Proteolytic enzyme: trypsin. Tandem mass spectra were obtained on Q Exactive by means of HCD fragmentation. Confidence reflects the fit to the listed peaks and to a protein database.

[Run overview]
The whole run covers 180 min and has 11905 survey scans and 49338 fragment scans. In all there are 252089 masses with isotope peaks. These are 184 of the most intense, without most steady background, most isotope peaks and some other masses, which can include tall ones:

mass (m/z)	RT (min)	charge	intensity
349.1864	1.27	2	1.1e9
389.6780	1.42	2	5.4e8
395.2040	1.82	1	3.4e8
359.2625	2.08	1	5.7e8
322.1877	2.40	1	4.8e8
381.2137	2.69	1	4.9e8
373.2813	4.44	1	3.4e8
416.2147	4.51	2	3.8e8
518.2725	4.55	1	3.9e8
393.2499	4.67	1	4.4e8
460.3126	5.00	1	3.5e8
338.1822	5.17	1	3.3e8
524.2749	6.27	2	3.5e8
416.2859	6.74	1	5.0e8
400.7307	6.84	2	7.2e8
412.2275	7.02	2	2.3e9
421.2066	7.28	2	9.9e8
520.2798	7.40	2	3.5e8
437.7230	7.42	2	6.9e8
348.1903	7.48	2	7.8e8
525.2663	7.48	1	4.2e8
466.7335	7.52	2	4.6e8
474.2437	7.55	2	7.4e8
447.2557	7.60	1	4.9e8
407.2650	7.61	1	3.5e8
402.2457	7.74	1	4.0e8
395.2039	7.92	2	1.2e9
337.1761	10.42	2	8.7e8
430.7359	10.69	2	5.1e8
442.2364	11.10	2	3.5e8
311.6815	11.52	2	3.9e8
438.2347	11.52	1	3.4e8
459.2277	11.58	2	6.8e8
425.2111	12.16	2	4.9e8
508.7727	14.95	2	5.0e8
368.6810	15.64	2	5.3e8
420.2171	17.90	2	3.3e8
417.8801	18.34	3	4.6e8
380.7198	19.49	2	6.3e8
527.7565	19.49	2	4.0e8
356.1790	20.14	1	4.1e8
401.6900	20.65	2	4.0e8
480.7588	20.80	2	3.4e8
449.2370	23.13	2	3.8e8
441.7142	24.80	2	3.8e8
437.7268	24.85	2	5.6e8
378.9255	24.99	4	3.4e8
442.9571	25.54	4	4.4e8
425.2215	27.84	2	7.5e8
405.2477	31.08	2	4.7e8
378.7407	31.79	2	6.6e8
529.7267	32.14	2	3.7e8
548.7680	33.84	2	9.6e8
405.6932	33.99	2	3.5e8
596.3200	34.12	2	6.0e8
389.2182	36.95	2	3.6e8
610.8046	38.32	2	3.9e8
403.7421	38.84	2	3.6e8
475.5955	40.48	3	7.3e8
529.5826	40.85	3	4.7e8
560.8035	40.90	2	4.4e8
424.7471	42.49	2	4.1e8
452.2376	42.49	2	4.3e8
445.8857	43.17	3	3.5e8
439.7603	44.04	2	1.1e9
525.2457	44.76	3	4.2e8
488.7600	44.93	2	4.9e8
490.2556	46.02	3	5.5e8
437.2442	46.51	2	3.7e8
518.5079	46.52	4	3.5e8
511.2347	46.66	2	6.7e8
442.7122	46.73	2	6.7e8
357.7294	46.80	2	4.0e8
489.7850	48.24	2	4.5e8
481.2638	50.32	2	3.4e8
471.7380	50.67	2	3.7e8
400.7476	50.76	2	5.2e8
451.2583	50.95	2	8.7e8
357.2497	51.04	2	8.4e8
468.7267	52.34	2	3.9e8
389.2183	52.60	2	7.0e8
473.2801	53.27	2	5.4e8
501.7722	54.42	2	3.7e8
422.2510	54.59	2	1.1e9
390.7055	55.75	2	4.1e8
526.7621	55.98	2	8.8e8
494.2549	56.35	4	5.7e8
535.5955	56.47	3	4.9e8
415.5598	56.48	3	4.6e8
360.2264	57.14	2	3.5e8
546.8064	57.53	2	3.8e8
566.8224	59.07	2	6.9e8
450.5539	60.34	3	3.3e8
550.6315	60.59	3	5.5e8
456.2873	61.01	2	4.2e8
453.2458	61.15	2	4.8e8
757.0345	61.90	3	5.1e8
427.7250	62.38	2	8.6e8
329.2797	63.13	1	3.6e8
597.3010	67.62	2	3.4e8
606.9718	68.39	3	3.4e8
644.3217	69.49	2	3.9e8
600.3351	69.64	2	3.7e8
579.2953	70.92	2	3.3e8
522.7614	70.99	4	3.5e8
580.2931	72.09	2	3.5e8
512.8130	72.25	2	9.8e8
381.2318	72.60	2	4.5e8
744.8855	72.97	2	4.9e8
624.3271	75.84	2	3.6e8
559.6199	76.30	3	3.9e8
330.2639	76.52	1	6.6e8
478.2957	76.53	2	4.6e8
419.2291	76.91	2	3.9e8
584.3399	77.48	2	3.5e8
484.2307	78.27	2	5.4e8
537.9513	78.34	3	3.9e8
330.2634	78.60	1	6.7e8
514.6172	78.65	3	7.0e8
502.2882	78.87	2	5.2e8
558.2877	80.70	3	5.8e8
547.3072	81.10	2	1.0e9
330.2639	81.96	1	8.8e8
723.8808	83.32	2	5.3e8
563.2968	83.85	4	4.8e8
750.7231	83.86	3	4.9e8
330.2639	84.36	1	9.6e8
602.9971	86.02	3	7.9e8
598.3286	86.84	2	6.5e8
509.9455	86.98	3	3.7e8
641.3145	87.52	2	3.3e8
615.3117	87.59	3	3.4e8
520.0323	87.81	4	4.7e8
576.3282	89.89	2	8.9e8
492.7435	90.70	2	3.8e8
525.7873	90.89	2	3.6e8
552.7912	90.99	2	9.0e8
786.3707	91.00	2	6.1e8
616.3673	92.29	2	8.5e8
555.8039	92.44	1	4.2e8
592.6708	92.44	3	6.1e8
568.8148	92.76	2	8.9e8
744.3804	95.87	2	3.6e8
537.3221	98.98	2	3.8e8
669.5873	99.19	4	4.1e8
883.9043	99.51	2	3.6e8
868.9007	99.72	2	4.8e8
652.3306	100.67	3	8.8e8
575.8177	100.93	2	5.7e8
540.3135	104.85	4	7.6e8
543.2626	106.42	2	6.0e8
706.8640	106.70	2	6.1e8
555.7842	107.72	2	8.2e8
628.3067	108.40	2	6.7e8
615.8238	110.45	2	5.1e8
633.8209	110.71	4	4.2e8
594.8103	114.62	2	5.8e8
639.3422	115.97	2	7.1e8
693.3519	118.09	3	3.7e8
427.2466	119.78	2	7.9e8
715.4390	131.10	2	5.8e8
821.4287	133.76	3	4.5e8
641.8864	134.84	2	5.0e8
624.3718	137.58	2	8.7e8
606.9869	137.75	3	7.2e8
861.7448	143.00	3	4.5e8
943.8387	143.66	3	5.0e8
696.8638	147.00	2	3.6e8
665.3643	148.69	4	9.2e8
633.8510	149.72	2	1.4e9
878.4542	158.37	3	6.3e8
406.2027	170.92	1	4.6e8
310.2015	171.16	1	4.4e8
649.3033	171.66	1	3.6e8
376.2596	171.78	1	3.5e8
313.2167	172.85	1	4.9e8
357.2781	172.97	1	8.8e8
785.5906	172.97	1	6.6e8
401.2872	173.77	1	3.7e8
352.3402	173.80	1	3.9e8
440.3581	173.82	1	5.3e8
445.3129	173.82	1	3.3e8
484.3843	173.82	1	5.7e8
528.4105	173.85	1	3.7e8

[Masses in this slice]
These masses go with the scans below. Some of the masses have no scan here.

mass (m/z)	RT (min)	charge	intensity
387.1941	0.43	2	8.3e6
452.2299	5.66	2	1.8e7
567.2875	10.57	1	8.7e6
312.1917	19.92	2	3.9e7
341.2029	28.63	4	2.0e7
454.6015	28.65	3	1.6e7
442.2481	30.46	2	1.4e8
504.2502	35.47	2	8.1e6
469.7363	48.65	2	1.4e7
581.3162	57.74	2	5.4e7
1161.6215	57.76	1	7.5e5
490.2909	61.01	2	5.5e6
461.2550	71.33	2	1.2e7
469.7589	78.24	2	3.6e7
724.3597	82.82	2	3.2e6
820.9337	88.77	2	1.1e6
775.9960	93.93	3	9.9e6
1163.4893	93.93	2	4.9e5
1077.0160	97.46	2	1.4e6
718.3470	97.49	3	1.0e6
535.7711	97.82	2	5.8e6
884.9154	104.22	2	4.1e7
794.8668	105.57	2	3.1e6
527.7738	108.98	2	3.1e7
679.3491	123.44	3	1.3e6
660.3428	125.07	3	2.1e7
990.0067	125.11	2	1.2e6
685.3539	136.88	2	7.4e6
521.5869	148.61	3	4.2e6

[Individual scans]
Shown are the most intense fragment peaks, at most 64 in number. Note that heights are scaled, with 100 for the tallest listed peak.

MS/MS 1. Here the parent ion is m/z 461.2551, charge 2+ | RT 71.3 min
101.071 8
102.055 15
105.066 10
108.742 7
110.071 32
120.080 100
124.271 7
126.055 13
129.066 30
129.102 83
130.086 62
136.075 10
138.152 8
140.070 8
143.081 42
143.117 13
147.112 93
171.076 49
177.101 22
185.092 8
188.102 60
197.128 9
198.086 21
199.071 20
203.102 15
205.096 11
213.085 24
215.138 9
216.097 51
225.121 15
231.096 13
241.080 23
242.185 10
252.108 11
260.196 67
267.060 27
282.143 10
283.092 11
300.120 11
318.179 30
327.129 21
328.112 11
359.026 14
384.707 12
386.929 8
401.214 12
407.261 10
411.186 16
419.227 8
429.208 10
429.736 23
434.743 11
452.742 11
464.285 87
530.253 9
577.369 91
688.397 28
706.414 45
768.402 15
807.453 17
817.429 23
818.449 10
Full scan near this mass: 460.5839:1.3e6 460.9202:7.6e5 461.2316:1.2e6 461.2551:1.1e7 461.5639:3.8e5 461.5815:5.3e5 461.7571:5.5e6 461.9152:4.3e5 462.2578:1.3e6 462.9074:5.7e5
Top candidate: NTELGFLK
How sure: firm
Alternatives: nothing close
Ions assigned:
ion	m/z
y1	147.11
y2	260.20
y3	407.26
y4	464.29
y5	577.37
y6	706.41
y7	807.45
b2	216.10
y1-H2O	129.10
y1-NH3	130.09
y2-H2O	242.19
y6-H2O	688.40
b2-H2O	198.09
b2-NH3	199.07
b3-H2O	327.13
b3-NH3	328.11
a2	188.10
p-NH3++	452.74
internal-GF-CO	177.10
internal-TE-CO	203.10
internal-GF	205.10
internal-TE-H2O	213.09
internal-TE	231.10
internal-LGF	318.18
immonium E	102.06
immonium F	120.08

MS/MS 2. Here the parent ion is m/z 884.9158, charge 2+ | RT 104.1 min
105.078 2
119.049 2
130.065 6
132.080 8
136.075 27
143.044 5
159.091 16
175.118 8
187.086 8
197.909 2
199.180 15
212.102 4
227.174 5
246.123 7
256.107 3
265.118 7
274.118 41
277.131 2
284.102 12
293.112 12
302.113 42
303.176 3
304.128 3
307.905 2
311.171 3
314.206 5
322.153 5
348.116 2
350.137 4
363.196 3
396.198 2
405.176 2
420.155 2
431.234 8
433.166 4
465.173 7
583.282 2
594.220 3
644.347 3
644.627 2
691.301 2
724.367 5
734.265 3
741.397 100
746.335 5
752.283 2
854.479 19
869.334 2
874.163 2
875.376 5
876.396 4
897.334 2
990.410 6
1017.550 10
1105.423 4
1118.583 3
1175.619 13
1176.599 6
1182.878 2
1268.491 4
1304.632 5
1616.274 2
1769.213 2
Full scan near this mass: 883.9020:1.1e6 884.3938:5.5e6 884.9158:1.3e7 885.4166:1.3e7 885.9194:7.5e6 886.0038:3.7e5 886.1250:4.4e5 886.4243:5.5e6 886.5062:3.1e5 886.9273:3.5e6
Top candidate: DWYEGTYIPNVQQR
How sure: firm
Alternatives: nothing close
Ions assigned:
ion	m/z
y1	175.12
y2	303.18
y3	431.23
y5	644.35
y6	741.40
y7	854.48
y8	1017.55
y9	1118.58
y10	1175.62
b2	302.11
b3	465.17
b4	594.22
b6	752.28
y6-NH3	724.37
b2-H2O	284.10
b6-H2O	734.27
b7-H2O	897.33
a2	274.12
p-NH3++	876.40
internal-PN	212.10
internal-TY	265.12
internal-YE	293.11
internal-PNV	311.17
immonium Y	136.08
immonium W	159.09

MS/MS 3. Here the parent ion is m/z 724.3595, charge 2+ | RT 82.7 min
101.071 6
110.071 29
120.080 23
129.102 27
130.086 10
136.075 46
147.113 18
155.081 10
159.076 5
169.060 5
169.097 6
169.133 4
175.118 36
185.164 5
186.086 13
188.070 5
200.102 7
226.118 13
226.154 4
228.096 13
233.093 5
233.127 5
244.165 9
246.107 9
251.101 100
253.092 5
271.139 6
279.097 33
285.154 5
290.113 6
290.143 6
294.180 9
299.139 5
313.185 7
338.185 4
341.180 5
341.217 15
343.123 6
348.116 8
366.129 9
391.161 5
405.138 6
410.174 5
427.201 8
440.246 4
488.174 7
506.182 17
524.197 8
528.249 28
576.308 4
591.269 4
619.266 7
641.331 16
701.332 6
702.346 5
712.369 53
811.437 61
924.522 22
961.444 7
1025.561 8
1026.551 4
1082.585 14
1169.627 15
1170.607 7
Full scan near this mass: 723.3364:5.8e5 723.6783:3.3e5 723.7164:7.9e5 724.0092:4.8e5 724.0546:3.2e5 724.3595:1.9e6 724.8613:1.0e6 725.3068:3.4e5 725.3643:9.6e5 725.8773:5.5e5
Top candidate: DYSGTIVAITHDR
How sure: firm
Alternatives: nothing close
Ions assigned:
ion	m/z
y1	175.12
y2	290.14
y3	427.20
y4	528.25
y5	641.33
y6	712.37
y7	811.44
y8	924.52
y9	1025.56
y10	1082.59
y11	1169.63
b2	279.10
b3	366.13
b5	524.20
y3-NH3	410.17
y11-H2O++	576.31
b3-H2O	348.12
b4-H2O	405.14
b5-H2O	506.18
b6-H2O	619.27
a2	251.10
internal-GT	159.08
internal-SGT-H2O	228.10
internal-SGT	246.11
internal-HD	253.09
immonium H	110.07
immonium Y	136.08

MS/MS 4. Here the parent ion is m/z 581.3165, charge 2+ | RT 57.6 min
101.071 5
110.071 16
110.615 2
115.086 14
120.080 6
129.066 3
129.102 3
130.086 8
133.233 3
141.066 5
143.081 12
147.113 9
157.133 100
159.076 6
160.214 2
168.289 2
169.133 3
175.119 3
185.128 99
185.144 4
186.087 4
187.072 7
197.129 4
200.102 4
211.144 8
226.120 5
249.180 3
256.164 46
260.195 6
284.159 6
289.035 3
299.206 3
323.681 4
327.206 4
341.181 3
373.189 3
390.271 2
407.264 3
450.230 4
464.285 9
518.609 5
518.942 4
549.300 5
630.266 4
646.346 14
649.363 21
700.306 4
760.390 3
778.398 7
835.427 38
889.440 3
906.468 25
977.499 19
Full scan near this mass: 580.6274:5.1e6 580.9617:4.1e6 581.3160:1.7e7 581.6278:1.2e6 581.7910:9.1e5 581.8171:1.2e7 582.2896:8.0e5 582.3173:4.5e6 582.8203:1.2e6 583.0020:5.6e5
Top candidate: ALAAGEGQGFIK
How sure: firm
Alternatives: nothing close
Ions assigned:
ion	m/z
y1	147.11
y2	260.20
y3	407.26
y4	464.29
y6	649.36
y7	778.40
y8	835.43
y9	906.47
y10	977.50
b2	185.13
b3	256.16
y1-H2O	129.10
y1-NH3	130.09
y7-H2O	760.39
y9-NH3	889.44
a2	157.13
internal-AA-CO	115.09
internal-AG	129.07
internal-AA	143.08
internal-GE-CO	159.08
internal-GQ	186.09
internal-GE	187.07
internal-AAG	200.10
immonium Q	101.07
immonium F	120.08

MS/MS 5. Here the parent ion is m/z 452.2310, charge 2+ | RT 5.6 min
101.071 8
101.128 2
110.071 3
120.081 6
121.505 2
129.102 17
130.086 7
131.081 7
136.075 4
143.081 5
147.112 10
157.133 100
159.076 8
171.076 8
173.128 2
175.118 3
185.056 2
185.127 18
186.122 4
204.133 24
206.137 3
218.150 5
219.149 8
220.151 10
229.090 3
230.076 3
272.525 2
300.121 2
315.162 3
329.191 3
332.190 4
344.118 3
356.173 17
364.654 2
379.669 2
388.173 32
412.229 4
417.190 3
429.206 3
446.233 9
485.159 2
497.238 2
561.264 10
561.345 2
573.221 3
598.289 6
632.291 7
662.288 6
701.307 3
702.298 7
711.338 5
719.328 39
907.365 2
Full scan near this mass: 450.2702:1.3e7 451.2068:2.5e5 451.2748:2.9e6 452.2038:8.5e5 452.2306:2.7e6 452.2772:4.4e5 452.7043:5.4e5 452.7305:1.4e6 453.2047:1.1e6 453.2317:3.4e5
Top candidate: AISADNNAK
How sure: firm
Alternatives: nothing close
Ions assigned:
ion	m/z
y1	147.11
y2	218.15
y3	332.19
y4	446.23
y5	561.26
y6	632.29
y7	719.33
b2	185.13
y1-H2O	129.10
y1-NH3	130.09
y3-NH3	315.16
y4-NH3	429.21
y7-NH3	702.30
a2	157.13
internal-SA-CO	131.08
internal-SA	159.08
internal-NN	229.09
internal-DN	230.08
internal-DNN	344.12

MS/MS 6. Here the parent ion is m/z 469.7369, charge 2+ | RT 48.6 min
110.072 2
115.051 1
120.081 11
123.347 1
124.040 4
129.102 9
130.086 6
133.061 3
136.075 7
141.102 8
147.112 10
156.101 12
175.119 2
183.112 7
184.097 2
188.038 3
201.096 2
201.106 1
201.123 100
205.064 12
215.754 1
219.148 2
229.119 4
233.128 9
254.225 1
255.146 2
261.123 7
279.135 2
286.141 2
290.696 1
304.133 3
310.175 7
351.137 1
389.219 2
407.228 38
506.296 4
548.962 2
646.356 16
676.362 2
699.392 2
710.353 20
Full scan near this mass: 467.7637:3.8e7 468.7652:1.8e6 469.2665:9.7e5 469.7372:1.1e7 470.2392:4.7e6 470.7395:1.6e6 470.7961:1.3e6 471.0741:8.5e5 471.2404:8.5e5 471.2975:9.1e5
Top candidate: DIGM[+15.9949]VPYK
How sure: good
Alternatives: nothing close
Ions assigned:
ion	m/z
y1	147.11
y2	310.18
y3	407.23
y4	506.30
y6	710.35
b2	229.12
b3	286.14
y1-H2O	129.10
y1-NH3	130.09
y3-H2O	389.22
y6-CH4SO	646.36
a2	201.12
internal-GM[+15.9949]	205.06
internal-PY-CO	233.13
internal-PY	261.12
internal-GM[+15.9949]V	304.13
immonium Y	136.08

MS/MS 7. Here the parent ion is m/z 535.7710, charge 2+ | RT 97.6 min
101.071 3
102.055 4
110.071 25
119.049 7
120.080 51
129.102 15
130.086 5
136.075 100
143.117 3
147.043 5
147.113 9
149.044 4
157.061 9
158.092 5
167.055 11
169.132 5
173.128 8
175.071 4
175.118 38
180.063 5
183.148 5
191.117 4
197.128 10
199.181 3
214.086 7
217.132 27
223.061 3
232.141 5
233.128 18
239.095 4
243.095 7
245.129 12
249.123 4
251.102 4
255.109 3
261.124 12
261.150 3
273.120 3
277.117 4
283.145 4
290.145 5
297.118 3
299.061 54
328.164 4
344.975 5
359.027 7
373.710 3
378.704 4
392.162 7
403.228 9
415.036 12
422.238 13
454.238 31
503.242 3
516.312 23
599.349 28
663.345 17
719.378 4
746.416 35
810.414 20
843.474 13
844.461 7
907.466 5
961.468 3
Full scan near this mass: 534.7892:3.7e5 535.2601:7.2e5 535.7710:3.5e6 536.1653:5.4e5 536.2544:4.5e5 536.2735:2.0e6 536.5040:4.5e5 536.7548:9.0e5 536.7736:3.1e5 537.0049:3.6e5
Top candidate: YPFM[+15.9949]LLDR
How sure: firm
Alternatives: nothing close
Ions assigned:
ion	m/z
y1	175.12
y2	290.15
y3	403.23
y4	516.31
y5	663.35
y6	810.41
y7	907.47
y7++	454.24
b2	261.12
y1-NH3	158.09
y2-NH3	273.12
y5-CH4SO	599.35
y6-CH4SO	746.42
y7-CH4SO	843.47
y7-CH4SO++	422.24
a2	233.13
internal-PF-CO	217.13
internal-PF	245.13
internal-PFM[+15.9949]	392.16
immonium F	120.08
immonium Y	136.08

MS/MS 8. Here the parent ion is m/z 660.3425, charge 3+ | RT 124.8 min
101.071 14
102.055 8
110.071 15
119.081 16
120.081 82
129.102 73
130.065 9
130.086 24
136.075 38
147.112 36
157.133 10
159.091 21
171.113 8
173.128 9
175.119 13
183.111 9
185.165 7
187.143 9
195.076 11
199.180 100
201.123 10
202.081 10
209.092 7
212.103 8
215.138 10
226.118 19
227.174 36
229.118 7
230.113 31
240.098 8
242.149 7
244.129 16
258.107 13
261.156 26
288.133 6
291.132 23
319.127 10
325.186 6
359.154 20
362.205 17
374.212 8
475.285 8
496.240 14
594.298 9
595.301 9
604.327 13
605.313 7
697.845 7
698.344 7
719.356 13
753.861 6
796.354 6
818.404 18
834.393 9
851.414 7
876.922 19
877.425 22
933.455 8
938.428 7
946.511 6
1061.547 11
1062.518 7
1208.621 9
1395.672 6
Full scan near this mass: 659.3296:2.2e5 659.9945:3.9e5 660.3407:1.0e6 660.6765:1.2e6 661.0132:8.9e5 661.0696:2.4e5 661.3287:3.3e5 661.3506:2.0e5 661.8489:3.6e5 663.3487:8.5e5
Top candidate: ILTQEWFDKVDELTNK
How sure: firm
Alternatives: nothing close
Ions assigned:
ion	m/z
y1	147.11
y2	261.16
y3	362.21
y4	475.29
y5	604.33
y6	719.36
y8	946.51
y9	1061.55
y10	1208.62
y11++	697.85
y14++	876.92
y15++	933.46
b2	227.17
y1-H2O	129.10
y1-NH3	130.09
y2-NH3	244.13
y12-NH3++	753.86
b14-NH3++	851.41
a2	199.18
internal-LT-CO	187.14
internal-TQ-H2O	212.10
internal-LT	215.14
internal-TQ	230.11
internal-QE-H2O	240.10
internal-QE	258.11
internal-TQE	359.15
immonium Q	101.07
immonium E	102.06
immonium F	120.08
immonium W	159.09
y11++ 13C	698.34
y14++ 13C	877.43

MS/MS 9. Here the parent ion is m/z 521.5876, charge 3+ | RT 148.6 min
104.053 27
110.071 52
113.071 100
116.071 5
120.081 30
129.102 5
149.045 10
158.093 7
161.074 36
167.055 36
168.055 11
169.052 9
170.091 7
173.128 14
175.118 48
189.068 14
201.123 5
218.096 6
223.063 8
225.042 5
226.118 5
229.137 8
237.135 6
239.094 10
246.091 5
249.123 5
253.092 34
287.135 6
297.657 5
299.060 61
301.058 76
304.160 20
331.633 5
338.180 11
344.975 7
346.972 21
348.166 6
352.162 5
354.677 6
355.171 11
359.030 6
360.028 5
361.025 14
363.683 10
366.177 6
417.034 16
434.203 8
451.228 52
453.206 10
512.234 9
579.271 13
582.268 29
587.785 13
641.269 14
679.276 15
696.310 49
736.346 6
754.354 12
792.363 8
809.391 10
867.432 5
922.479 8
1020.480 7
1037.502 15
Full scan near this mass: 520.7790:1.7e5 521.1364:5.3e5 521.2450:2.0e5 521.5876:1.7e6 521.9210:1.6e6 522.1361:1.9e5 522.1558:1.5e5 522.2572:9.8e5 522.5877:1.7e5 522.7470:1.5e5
Top candidate: GMTVHDLLNMFER
How sure: firm
Alternatives: nothing close
Ions assigned:
ion	m/z
y1	175.12
y2	304.16
y3	451.23
y3++	226.12
y4	582.27
y5	696.31
y6	809.39
y7	922.48
y8	1037.50
y9++	587.79
b2	189.07
b6	641.27
b7	754.35
b8	867.43
y1-NH3	158.09
y2-NH3	287.14
y3-NH3	434.20
y6-NH3	792.36
y8-NH3	1020.48
y9-NH3++	579.27
b7-H2O	736.35
a2	161.07
internal-TV-CO	173.13
internal-TV	201.12
internal-NM-CO	218.10
internal-VH	237.14
internal-NM	246.09
internal-HD	253.09
internal-TVH	338.18
internal-VHD	352.16
internal-HDL	366.18
internal-TVHD	453.21
immonium M	104.05
immonium H	110.07
immonium F	120.08

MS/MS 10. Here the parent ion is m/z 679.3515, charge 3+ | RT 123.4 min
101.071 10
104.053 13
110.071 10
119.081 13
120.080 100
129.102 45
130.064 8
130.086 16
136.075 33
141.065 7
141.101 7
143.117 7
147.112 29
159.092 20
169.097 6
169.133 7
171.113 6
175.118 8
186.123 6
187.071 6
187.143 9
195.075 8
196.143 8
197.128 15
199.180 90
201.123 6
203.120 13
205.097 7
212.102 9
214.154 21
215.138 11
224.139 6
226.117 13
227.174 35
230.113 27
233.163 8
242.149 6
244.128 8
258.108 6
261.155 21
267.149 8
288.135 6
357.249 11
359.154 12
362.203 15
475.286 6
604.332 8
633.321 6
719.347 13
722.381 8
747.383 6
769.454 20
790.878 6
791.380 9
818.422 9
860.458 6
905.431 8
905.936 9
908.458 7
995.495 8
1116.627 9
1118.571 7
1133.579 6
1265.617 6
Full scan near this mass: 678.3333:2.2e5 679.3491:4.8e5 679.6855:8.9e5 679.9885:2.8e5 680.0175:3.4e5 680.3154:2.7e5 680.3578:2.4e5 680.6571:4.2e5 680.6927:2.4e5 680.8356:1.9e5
Compared with scan 8, this peptide measures about 57.03 Da heavier. Shared peaks include that scan's b2, y1, y2, y3, y4, y5 and y6. Shifted by that mass, divided by the ion's charge: that scan's y9 to 1118.57, y14++ to 905.43.
Top candidate: ILTQEWFDK[+57.0215]VDELTNK
How sure: fair
Alternatives: nothing close
Ions assigned:
ion	m/z
y1	147.11
y2	261.16
y3	362.20
y4	475.29
y5	604.33
y6	719.35
y7	818.42
y9	1118.57
y10	1265.62
y10++	633.32
y12++	790.88
y14++	905.43
b2	227.17
y1-H2O	129.10
y1-NH3	130.09
y2-NH3	244.13
a2	199.18
internal-LT-CO	187.14
internal-LT-H2O	197.13
internal-TQ-H2O	212.10
internal-LT	215.14
internal-TQ	230.11
internal-QE	258.11
internal-TQE	359.15
immonium Q	101.07
immonium F	120.08
immonium W	159.09
y12++ 13C	791.38
y14++ 13C	905.94

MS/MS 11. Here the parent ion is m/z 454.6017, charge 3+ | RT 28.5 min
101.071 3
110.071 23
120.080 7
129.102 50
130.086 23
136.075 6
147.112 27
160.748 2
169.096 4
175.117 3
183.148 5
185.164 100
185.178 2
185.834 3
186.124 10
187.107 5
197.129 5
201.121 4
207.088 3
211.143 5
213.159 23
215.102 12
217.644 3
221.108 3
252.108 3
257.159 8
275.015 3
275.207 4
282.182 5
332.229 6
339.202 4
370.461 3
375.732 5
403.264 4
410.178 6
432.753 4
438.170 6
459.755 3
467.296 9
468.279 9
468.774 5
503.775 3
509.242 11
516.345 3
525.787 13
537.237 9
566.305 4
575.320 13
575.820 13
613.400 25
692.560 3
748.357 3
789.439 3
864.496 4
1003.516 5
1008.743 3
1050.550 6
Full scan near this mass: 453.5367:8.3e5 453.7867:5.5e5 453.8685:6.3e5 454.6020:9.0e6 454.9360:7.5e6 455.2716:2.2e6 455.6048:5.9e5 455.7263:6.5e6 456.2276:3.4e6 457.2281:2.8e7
Top candidate: VIVDANHPLAGKK
How sure: firm
Alternatives: nothing close
Ions assigned:
ion	m/z
y1	147.11
y2	275.21
y3	332.23
y4	403.26
y5	516.35
y6	613.40
y7++	375.73
y8	864.50
y8++	432.75
y9++	468.28
y10	1050.55
y10++	525.79
y11++	575.32
b2	213.16
y1-H2O	129.10
y1-NH3	130.09
y9-NH3++	459.76
a2	185.16
internal-PL-CO	183.15
internal-GK	186.12
internal-VD-CO	187.11
internal-PL	211.14
internal-VD	215.10
internal-NH	252.11
internal-AGK	257.16
internal-PLA	282.18
internal-PLAG	339.20
internal-DANH	438.17
internal-PLAGK	467.30
immonium H	110.07
y11++ 13C	575.82

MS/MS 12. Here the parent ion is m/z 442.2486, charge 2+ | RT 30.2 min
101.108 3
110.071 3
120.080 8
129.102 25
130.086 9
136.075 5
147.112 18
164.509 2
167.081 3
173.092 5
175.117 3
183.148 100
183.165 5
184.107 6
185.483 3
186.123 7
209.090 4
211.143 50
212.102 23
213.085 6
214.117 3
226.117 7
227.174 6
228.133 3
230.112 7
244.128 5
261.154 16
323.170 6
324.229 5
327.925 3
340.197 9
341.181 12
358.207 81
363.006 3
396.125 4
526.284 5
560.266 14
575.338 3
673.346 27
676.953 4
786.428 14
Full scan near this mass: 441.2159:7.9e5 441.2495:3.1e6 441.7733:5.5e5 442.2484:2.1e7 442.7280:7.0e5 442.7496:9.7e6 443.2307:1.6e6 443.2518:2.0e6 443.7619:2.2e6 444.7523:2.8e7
Top candidate: PLLSDPNK
How sure: firm
Alternatives: nothing close
Ions assigned:
ion	m/z
y1	147.11
y2	261.15
y3	358.21
y5	560.27
y6	673.35
y7	786.43
b2	211.14
b3	324.23
b5	526.28
y1-H2O	129.10
y1-NH3	130.09
y2-NH3	244.13
y3-H2O	340.20
y3-NH3	341.18
a2	183.15
internal-PN-CO	184.11
internal-PN	212.10
internal-DP	213.09
internal-LL	227.17
immonium K	101.11

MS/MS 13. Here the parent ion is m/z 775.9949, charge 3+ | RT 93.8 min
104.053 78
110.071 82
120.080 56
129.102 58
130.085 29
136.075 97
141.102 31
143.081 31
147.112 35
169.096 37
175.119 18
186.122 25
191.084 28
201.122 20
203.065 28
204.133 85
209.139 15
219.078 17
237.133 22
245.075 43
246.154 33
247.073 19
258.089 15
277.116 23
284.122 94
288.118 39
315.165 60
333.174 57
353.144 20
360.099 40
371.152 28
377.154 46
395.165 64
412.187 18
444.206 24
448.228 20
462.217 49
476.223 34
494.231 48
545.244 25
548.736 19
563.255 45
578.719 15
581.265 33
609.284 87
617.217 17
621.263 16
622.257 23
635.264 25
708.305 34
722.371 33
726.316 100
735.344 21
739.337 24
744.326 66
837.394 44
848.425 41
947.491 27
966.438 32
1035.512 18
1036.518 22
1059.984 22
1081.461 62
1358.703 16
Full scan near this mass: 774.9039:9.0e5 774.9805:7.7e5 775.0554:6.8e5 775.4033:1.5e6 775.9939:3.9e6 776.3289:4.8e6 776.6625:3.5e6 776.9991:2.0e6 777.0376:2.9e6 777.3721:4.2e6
Top candidate: EQHVSYPADSMDEDIFEEGK
How sure: firm
Alternatives: nothing close
Ions assigned:
ion	m/z
y1	147.11
y2	204.13
y3	333.17
y4	462.22
y5	609.28
y6	722.37
y7	837.39
y8	966.44
y9	1081.46
b3	395.17
b4	494.23
b5	581.27
b6	744.33
y1-H2O	129.10
y1-NH3	130.09
y2-H2O	186.12
y3-H2O	315.17
y4-H2O	444.21
b3-H2O	377.15
b4-H2O	476.22
b5-H2O	563.26
b6-H2O	726.32
b7-H2O++	412.19
b10-H2O++	548.74
internal-PA-CO	141.10
internal-PA	169.10
internal-SM-CO	191.08
internal-DS	203.07
internal-HV-CO	209.14
internal-SM	219.08
internal-HV	237.13
internal-DE	245.08
internal-MD	247.07
internal-FE	277.12
internal-PAD	284.12
internal-DED	360.10
internal-PADS	371.15
internal-PADSMD	617.22
immonium M	104.05
immonium H	110.07
immonium F	120.08
immonium Y	136.08

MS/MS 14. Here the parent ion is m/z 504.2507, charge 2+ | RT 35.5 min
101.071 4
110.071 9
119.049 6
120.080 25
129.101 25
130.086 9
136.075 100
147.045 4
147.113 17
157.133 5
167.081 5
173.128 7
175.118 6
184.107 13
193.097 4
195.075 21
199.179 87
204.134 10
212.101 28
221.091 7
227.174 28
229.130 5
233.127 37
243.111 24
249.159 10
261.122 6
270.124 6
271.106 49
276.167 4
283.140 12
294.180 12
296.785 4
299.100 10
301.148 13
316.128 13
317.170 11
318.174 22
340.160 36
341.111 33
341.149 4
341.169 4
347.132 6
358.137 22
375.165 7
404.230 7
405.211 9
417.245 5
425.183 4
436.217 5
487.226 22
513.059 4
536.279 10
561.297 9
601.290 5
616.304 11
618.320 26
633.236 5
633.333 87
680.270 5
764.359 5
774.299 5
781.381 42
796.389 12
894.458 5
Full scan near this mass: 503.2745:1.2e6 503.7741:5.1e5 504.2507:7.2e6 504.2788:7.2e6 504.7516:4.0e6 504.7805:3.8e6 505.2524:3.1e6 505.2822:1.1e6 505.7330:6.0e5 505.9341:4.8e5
Top candidate: NPYPNQFK
How sure: good
Alternatives: nothing close
Ions assigned:
ion	m/z
y1	147.11
y2	294.18
y4	536.28
y5	633.33
y5++	317.17
y6	796.39
b2	212.10
b3	375.17
y1-H2O	129.10
y1-NH3	130.09
y2-H2O	276.17
y3-H2O	404.23
y3-NH3	405.21
y5-NH3	616.30
b2-NH3	195.08
b3-NH3	358.14
a2	184.11
internal-PNQ	340.16
internal-PNQF	487.23
immonium Q	101.07
immonium F	120.08
immonium Y	136.08
Further peaks fit a co-eluting peptide: ILYGGSVNGK, charge 2, m/z 504.28; its peaks: y2 204.13, b2 227.17, y3 318.17, y4 417.25, y6 561.30, y7 618.32, y8 781.38, y9 894.46

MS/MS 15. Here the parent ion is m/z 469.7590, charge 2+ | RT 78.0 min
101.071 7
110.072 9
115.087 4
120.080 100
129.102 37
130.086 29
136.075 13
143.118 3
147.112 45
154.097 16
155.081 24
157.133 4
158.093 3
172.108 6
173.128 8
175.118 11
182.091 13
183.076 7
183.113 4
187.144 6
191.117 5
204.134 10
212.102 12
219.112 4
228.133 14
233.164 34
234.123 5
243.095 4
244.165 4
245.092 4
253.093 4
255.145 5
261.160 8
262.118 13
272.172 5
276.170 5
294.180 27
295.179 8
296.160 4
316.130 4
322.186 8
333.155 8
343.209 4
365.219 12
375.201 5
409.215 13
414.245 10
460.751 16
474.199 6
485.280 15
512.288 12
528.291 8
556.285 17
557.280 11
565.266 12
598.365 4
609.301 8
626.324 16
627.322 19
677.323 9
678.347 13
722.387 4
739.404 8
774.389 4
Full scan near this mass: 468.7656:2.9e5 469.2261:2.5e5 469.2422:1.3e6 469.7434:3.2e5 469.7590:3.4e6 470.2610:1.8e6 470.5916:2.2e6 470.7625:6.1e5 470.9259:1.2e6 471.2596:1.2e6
Top candidate: no confident match

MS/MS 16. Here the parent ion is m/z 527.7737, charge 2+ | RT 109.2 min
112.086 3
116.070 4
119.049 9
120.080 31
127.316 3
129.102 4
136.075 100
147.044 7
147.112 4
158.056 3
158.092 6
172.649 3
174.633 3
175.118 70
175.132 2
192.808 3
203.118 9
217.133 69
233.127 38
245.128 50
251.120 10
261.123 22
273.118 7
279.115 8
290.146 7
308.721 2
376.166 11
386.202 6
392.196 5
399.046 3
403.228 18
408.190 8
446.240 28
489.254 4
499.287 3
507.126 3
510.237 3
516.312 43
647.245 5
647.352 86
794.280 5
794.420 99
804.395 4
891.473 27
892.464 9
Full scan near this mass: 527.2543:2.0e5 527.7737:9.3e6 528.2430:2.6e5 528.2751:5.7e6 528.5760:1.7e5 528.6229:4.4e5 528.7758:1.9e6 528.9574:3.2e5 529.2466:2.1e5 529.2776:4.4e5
Against scan 7, the neutral mass is about 15.99 Da lighter. Recurring here: scan 7's b2, y1, y2, y3 and y4. Moved by the same mass, divided by the ion's charge: scan 7's y5 to 647.35, y6 to 794.42, y7 to 891.47, y7++ to 446.24.
Top candidate: YPFMLLDR
How sure: firm
Alternatives: nothing close
Ions assigned:
ion	m/z
y1	175.12
y2	290.15
y3	403.23
y4	516.31
y5	647.35
y6	794.42
y7	891.47
y7++	446.24
b2	261.12
b3	408.19
y1-NH3	158.09
y2-NH3	273.12
y3-NH3	386.20
y4-NH3	499.29
a2	233.13
internal-PF-CO	217.13
internal-PF	245.13
internal-FM-CO	251.12
internal-FM	279.12
internal-PFM	376.17
internal-FML	392.20
internal-PFML	489.25
immonium R-NH3	112.09
immonium F	120.08
immonium Y	136.08

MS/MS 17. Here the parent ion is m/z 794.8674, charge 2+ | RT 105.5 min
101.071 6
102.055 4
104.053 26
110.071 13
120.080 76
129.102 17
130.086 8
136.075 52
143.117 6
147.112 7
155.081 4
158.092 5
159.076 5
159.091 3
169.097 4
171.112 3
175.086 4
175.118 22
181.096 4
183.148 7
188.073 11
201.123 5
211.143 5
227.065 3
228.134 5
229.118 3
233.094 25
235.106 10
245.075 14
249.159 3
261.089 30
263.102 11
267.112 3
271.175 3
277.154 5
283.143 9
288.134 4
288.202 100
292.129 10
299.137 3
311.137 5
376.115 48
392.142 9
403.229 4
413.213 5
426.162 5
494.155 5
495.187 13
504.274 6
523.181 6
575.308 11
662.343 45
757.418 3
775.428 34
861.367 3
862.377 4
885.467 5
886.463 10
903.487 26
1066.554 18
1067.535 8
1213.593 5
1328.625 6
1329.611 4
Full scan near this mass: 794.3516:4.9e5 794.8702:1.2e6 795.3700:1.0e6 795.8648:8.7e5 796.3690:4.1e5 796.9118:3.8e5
Top candidate: MEDFYQLSATDIR
How sure: firm
Alternatives: nothing close
Ions assigned:
ion	m/z
y1	175.12
y2	288.20
y3	403.23
y4	504.27
y5	575.31
y6	662.34
y7	775.43
y8	903.49
y9	1066.55
b2	261.09
b3	376.12
b4	523.18
y1-NH3	158.09
y2-NH3	271.18
y7-H2O	757.42
y8-H2O	885.47
y8-NH3	886.46
a2	233.09
a4	495.19
internal-SA	159.08
internal-LS	201.12
internal-ED-H2O	227.07
internal-DI	229.12
internal-DF-CO	235.11
internal-ED	245.08
internal-DF	263.10
internal-FY-CO	283.14
internal-YQ	292.13
internal-FY	311.14
internal-EDF	392.14
internal-DFY	426.16
immonium Q	101.07
immonium E	102.06
immonium M	104.05
immonium F	120.08
immonium Y	136.08

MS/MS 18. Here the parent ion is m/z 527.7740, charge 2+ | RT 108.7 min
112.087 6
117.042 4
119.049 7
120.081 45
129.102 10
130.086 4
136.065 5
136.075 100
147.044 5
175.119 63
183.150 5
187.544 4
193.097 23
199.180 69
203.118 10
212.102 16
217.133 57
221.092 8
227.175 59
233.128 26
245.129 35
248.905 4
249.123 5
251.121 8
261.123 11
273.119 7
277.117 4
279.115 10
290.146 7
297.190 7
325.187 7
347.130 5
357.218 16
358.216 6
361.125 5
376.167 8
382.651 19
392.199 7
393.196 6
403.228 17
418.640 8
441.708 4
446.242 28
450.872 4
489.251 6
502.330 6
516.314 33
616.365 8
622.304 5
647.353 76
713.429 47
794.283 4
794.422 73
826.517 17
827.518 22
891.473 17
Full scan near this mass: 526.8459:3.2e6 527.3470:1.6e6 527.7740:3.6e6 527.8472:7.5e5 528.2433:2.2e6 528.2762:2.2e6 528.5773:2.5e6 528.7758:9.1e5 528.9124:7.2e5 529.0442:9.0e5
Same precursor as scan 16. The peaks in common include scan 16's y1, y2, y3, y4, y5, y6, y7 and y7++.
Top candidate: YPFMLLDR
How sure: firm
Alternatives: nothing close
Ions assigned:
ion	m/z
y1	175.12
y2	290.15
y3	403.23
y4	516.31
y5	647.35
y6	794.42
y7	891.47
y7++	446.24
b2	261.12
y2-NH3	273.12
a2	233.13
internal-LL-CO	199.18
internal-PF-CO	217.13
internal-LL	227.18
internal-PF	245.13
internal-FM-CO	251.12
internal-FM	279.12
internal-MLL	358.22
internal-PFM	376.17
internal-FML	392.20
internal-PFML	489.25
immonium R-NH3	112.09
immonium F	120.08
immonium Y	136.08

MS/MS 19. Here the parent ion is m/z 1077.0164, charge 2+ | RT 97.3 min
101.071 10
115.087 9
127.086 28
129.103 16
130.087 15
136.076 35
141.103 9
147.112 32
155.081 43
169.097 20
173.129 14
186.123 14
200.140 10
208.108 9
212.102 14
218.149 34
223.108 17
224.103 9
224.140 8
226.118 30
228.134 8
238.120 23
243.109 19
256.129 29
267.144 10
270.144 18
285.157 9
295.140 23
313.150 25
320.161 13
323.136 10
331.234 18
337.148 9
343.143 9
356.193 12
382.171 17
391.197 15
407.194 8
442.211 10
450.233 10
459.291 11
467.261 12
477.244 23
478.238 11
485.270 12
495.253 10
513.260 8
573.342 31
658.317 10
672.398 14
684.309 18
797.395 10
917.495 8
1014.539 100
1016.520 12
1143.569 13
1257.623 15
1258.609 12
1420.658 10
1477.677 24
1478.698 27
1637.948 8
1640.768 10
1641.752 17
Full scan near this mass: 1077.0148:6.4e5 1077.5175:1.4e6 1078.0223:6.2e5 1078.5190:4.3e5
Top candidate: GPASSLYGYNEPGGMVNQIAK
How sure: firm
Alternatives: nothing close
Ions assigned:
ion	m/z
y1	147.11
y2	218.15
y3	331.23
y4	459.29
y6	672.40
y9	917.50
y10	1014.54
y11	1143.57
y12	1257.62
y15	1640.77
b2	155.08
b3	226.12
b4	313.15
b6	513.26
y1-H2O	129.10
y1-NH3	130.09
y2-H2O	200.14
b3-H2O	208.11
b4-H2O	295.14
b5-H2O	382.17
b6-H2O	495.25
b7-H2O	658.32
a2	127.09
a4	285.16
a6	485.27
internal-PA-CO	141.10
internal-PA	169.10
internal-PGG	212.10
internal-PAS-H2O	238.12
internal-NQ	243.11
internal-PAS	256.13
internal-PGGM	343.14
internal-NQI	356.19
internal-PGGMV	442.21
immonium Q	101.07
immonium Y	136.08

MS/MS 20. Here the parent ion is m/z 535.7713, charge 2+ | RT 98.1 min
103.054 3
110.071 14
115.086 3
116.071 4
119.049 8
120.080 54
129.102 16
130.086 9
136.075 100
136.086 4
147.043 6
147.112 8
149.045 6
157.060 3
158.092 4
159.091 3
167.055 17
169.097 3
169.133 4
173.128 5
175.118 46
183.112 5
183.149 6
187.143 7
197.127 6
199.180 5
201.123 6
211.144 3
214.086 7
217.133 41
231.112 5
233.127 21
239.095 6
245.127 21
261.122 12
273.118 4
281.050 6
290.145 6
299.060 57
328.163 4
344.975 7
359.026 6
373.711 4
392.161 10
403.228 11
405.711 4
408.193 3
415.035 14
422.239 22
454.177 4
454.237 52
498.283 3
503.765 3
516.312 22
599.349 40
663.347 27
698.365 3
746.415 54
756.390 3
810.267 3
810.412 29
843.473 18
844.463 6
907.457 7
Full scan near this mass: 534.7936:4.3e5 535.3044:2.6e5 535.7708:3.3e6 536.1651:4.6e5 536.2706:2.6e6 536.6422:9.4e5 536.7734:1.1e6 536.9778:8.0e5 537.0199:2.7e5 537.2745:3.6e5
Same precursor as scan 7. Recurring here: that scan's b2, y1, y2, y3, y4, y5, y6 and y7++.
Top candidate: YPFM[+15.9949]LLDR
How sure: firm
Alternatives: nothing close
Ions assigned:
ion	m/z
y1	175.12
y2	290.15
y3	403.23
y4	516.31
y5	663.35
y6	810.41
y6++	405.71
y7++	454.24
b2	261.12
b3	408.19
y1-NH3	158.09
y2-NH3	273.12
y5-CH4SO	599.35
y6-CH4SO	746.42
y6-CH4SO++	373.71
y7-CH4SO	843.47
y7-CH4SO++	422.24
a2	233.13
internal-PF-CO	217.13
internal-PF	245.13
internal-PFM[+15.9949]	392.16
immonium F	120.08
immonium Y	136.08

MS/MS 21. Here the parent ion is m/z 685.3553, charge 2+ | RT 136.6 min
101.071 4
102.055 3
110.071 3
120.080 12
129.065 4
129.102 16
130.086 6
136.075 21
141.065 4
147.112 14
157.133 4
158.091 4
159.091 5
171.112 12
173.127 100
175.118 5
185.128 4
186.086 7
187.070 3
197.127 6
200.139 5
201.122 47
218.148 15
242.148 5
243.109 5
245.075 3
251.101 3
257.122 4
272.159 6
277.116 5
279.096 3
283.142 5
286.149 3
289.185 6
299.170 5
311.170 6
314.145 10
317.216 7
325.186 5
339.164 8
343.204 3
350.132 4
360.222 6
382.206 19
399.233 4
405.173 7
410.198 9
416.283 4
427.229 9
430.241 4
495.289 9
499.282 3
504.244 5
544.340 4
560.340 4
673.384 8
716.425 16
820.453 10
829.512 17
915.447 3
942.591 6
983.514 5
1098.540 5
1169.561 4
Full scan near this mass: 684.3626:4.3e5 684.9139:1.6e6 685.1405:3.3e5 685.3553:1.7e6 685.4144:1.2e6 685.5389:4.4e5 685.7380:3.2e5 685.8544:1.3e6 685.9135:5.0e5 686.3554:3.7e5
Top candidate: SLADYFEQVVAK
How sure: firm
Alternatives: nothing close
Ions assigned:
ion	m/z
y1	147.11
y2	218.15
y3	317.22
y4	416.28
y5	544.34
y6	673.38
y7	820.45
y8	983.51
y9	1098.54
b2	201.12
b3	272.16
y1-H2O	129.10
y1-NH3	130.09
y2-H2O	200.14
a2	173.13
internal-LA-CO	157.13
internal-LA	185.13
internal-AD	187.07
internal-DY-CO	251.10
internal-FE	277.12
internal-DY	279.10
internal-ADY	350.13
internal-FEQ	405.17
internal-FEQV	504.24
immonium Q	101.07
immonium E	102.06
immonium F	120.08
immonium Y	136.08
Further peaks fit a co-eluting peptide: LGANAILGVSLAAAK, charge 2, m/z 684.91; its peaks: b2 171.11, b3 242.15, y3 289.19, y4 360.22, b5 427.23, y6 560.34, y8 716.43, y9 829.51, y10 942.59

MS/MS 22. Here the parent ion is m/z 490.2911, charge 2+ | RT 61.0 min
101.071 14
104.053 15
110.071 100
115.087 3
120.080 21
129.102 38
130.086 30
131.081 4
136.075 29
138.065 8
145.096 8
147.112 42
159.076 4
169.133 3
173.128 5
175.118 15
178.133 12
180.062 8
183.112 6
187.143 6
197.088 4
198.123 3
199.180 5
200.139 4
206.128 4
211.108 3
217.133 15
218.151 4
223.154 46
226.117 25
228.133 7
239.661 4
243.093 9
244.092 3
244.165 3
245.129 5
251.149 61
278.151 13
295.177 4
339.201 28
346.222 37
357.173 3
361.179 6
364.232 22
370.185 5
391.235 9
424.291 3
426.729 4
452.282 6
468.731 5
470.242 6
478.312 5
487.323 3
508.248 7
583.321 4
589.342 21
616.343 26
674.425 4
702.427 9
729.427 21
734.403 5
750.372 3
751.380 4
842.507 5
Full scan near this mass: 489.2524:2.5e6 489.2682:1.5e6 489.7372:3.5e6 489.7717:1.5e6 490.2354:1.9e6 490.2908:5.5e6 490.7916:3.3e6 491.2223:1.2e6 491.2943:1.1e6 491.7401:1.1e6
Top candidate: HLLPQLMK
How sure: firm
Alternatives: nothing close
Ions assigned:
ion	m/z
y1	147.11
y2	278.15
y3	391.24
y5	616.34
y6	729.43
y7	842.51
b2	251.15
b3	364.23
b5	589.34
b5++	295.18
b6	702.43
y1-H2O	129.10
y1-NH3	130.09
b3-H2O	346.22
a2	223.15
internal-PQ-CO	198.12
internal-PQ	226.12
internal-LM	245.13
internal-LPQ	339.20
internal-LLPQ	452.28
internal-PQLM	470.24
immonium Q	101.07
immonium M	104.05
immonium H	110.07

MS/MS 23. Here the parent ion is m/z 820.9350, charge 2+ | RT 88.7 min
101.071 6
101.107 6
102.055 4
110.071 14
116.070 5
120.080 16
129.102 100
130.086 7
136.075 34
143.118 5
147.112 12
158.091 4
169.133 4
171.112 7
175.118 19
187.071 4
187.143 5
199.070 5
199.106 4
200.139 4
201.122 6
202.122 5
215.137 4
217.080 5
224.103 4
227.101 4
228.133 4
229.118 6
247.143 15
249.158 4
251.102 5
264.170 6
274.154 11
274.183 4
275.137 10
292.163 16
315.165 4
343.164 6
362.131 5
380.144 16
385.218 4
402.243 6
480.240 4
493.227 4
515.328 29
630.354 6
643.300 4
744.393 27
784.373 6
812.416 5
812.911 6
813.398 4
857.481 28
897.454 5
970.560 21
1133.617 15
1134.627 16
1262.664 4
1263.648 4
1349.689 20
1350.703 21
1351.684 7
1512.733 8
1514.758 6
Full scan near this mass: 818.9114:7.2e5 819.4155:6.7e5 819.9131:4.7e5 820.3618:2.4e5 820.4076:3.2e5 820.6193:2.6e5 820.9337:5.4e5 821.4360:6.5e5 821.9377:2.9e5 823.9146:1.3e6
Top candidate: KYSEYLINDLQVR
How sure: firm
Alternatives: nothing close
Ions assigned:
ion	m/z
y1	175.12
y2	274.18
y3	402.24
y4	515.33
y5	630.35
y6	744.39
y7	857.48
y8	970.56
y9	1133.62
y10	1262.66
y11	1349.69
y12	1512.73
b2	292.16
b6	784.37
b7	897.45
y1-NH3	158.09
y3-NH3	385.22
b2-H2O	274.15
b2-NH3	275.14
a1	101.11
a2	264.17
p-NH3++	812.42
internal-SE-H2O	199.07
internal-IN-CO	200.14
internal-DL-CO	201.12
internal-SE	217.08
internal-IN	228.13
internal-DL	229.12
internal-YS	251.10
internal-YSE-H2O	362.13
internal-YSE	380.14
internal-SEYL	493.23
immonium Q	101.07
immonium E	102.06
immonium Y	136.08
p-NH3++ 13C	812.91
y9 13C	1134.63
y11 13C	1350.70

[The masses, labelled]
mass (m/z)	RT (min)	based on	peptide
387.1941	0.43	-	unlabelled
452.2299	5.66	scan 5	AISADNNAK
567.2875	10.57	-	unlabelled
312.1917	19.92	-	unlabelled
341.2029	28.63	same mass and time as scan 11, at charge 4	VIVDANHPLAGKK
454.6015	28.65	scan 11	VIVDANHPLAGKK
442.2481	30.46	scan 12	PLLSDPNK
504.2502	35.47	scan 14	NPYPNQFK
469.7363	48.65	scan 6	DIGM[+15.9949]VPYK
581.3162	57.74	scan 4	ALAAGEGQGFIK
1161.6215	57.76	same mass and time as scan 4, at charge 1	ALAAGEGQGFIK
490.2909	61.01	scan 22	HLLPQLMK
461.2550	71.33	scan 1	NTELGFLK
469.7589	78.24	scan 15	unlabelled
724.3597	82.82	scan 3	DYSGTIVAITHDR
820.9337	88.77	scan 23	KYSEYLINDLQVR
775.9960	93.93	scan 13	EQHVSYPADSMDEDIFEEGK
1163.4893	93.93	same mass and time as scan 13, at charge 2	EQHVSYPADSMDEDIFEEGK
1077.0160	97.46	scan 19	GPASSLYGYNEPGGMVNQIAK
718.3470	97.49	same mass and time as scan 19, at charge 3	GPASSLYGYNEPGGMVNQIAK
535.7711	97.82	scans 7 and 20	YPFM[+15.9949]LLDR
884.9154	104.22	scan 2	DWYEGTYIPNVQQR
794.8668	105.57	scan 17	MEDFYQLSATDIR
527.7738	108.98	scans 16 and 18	YPFMLLDR
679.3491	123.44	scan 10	ILTQEWFDK[+57.0215]VDELTNK (uncertain)
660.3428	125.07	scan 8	ILTQEWFDKVDELTNK
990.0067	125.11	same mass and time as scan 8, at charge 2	ILTQEWFDKVDELTNK
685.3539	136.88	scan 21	SLADYFEQVVAK
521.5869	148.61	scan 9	GMTVHDLLNMFER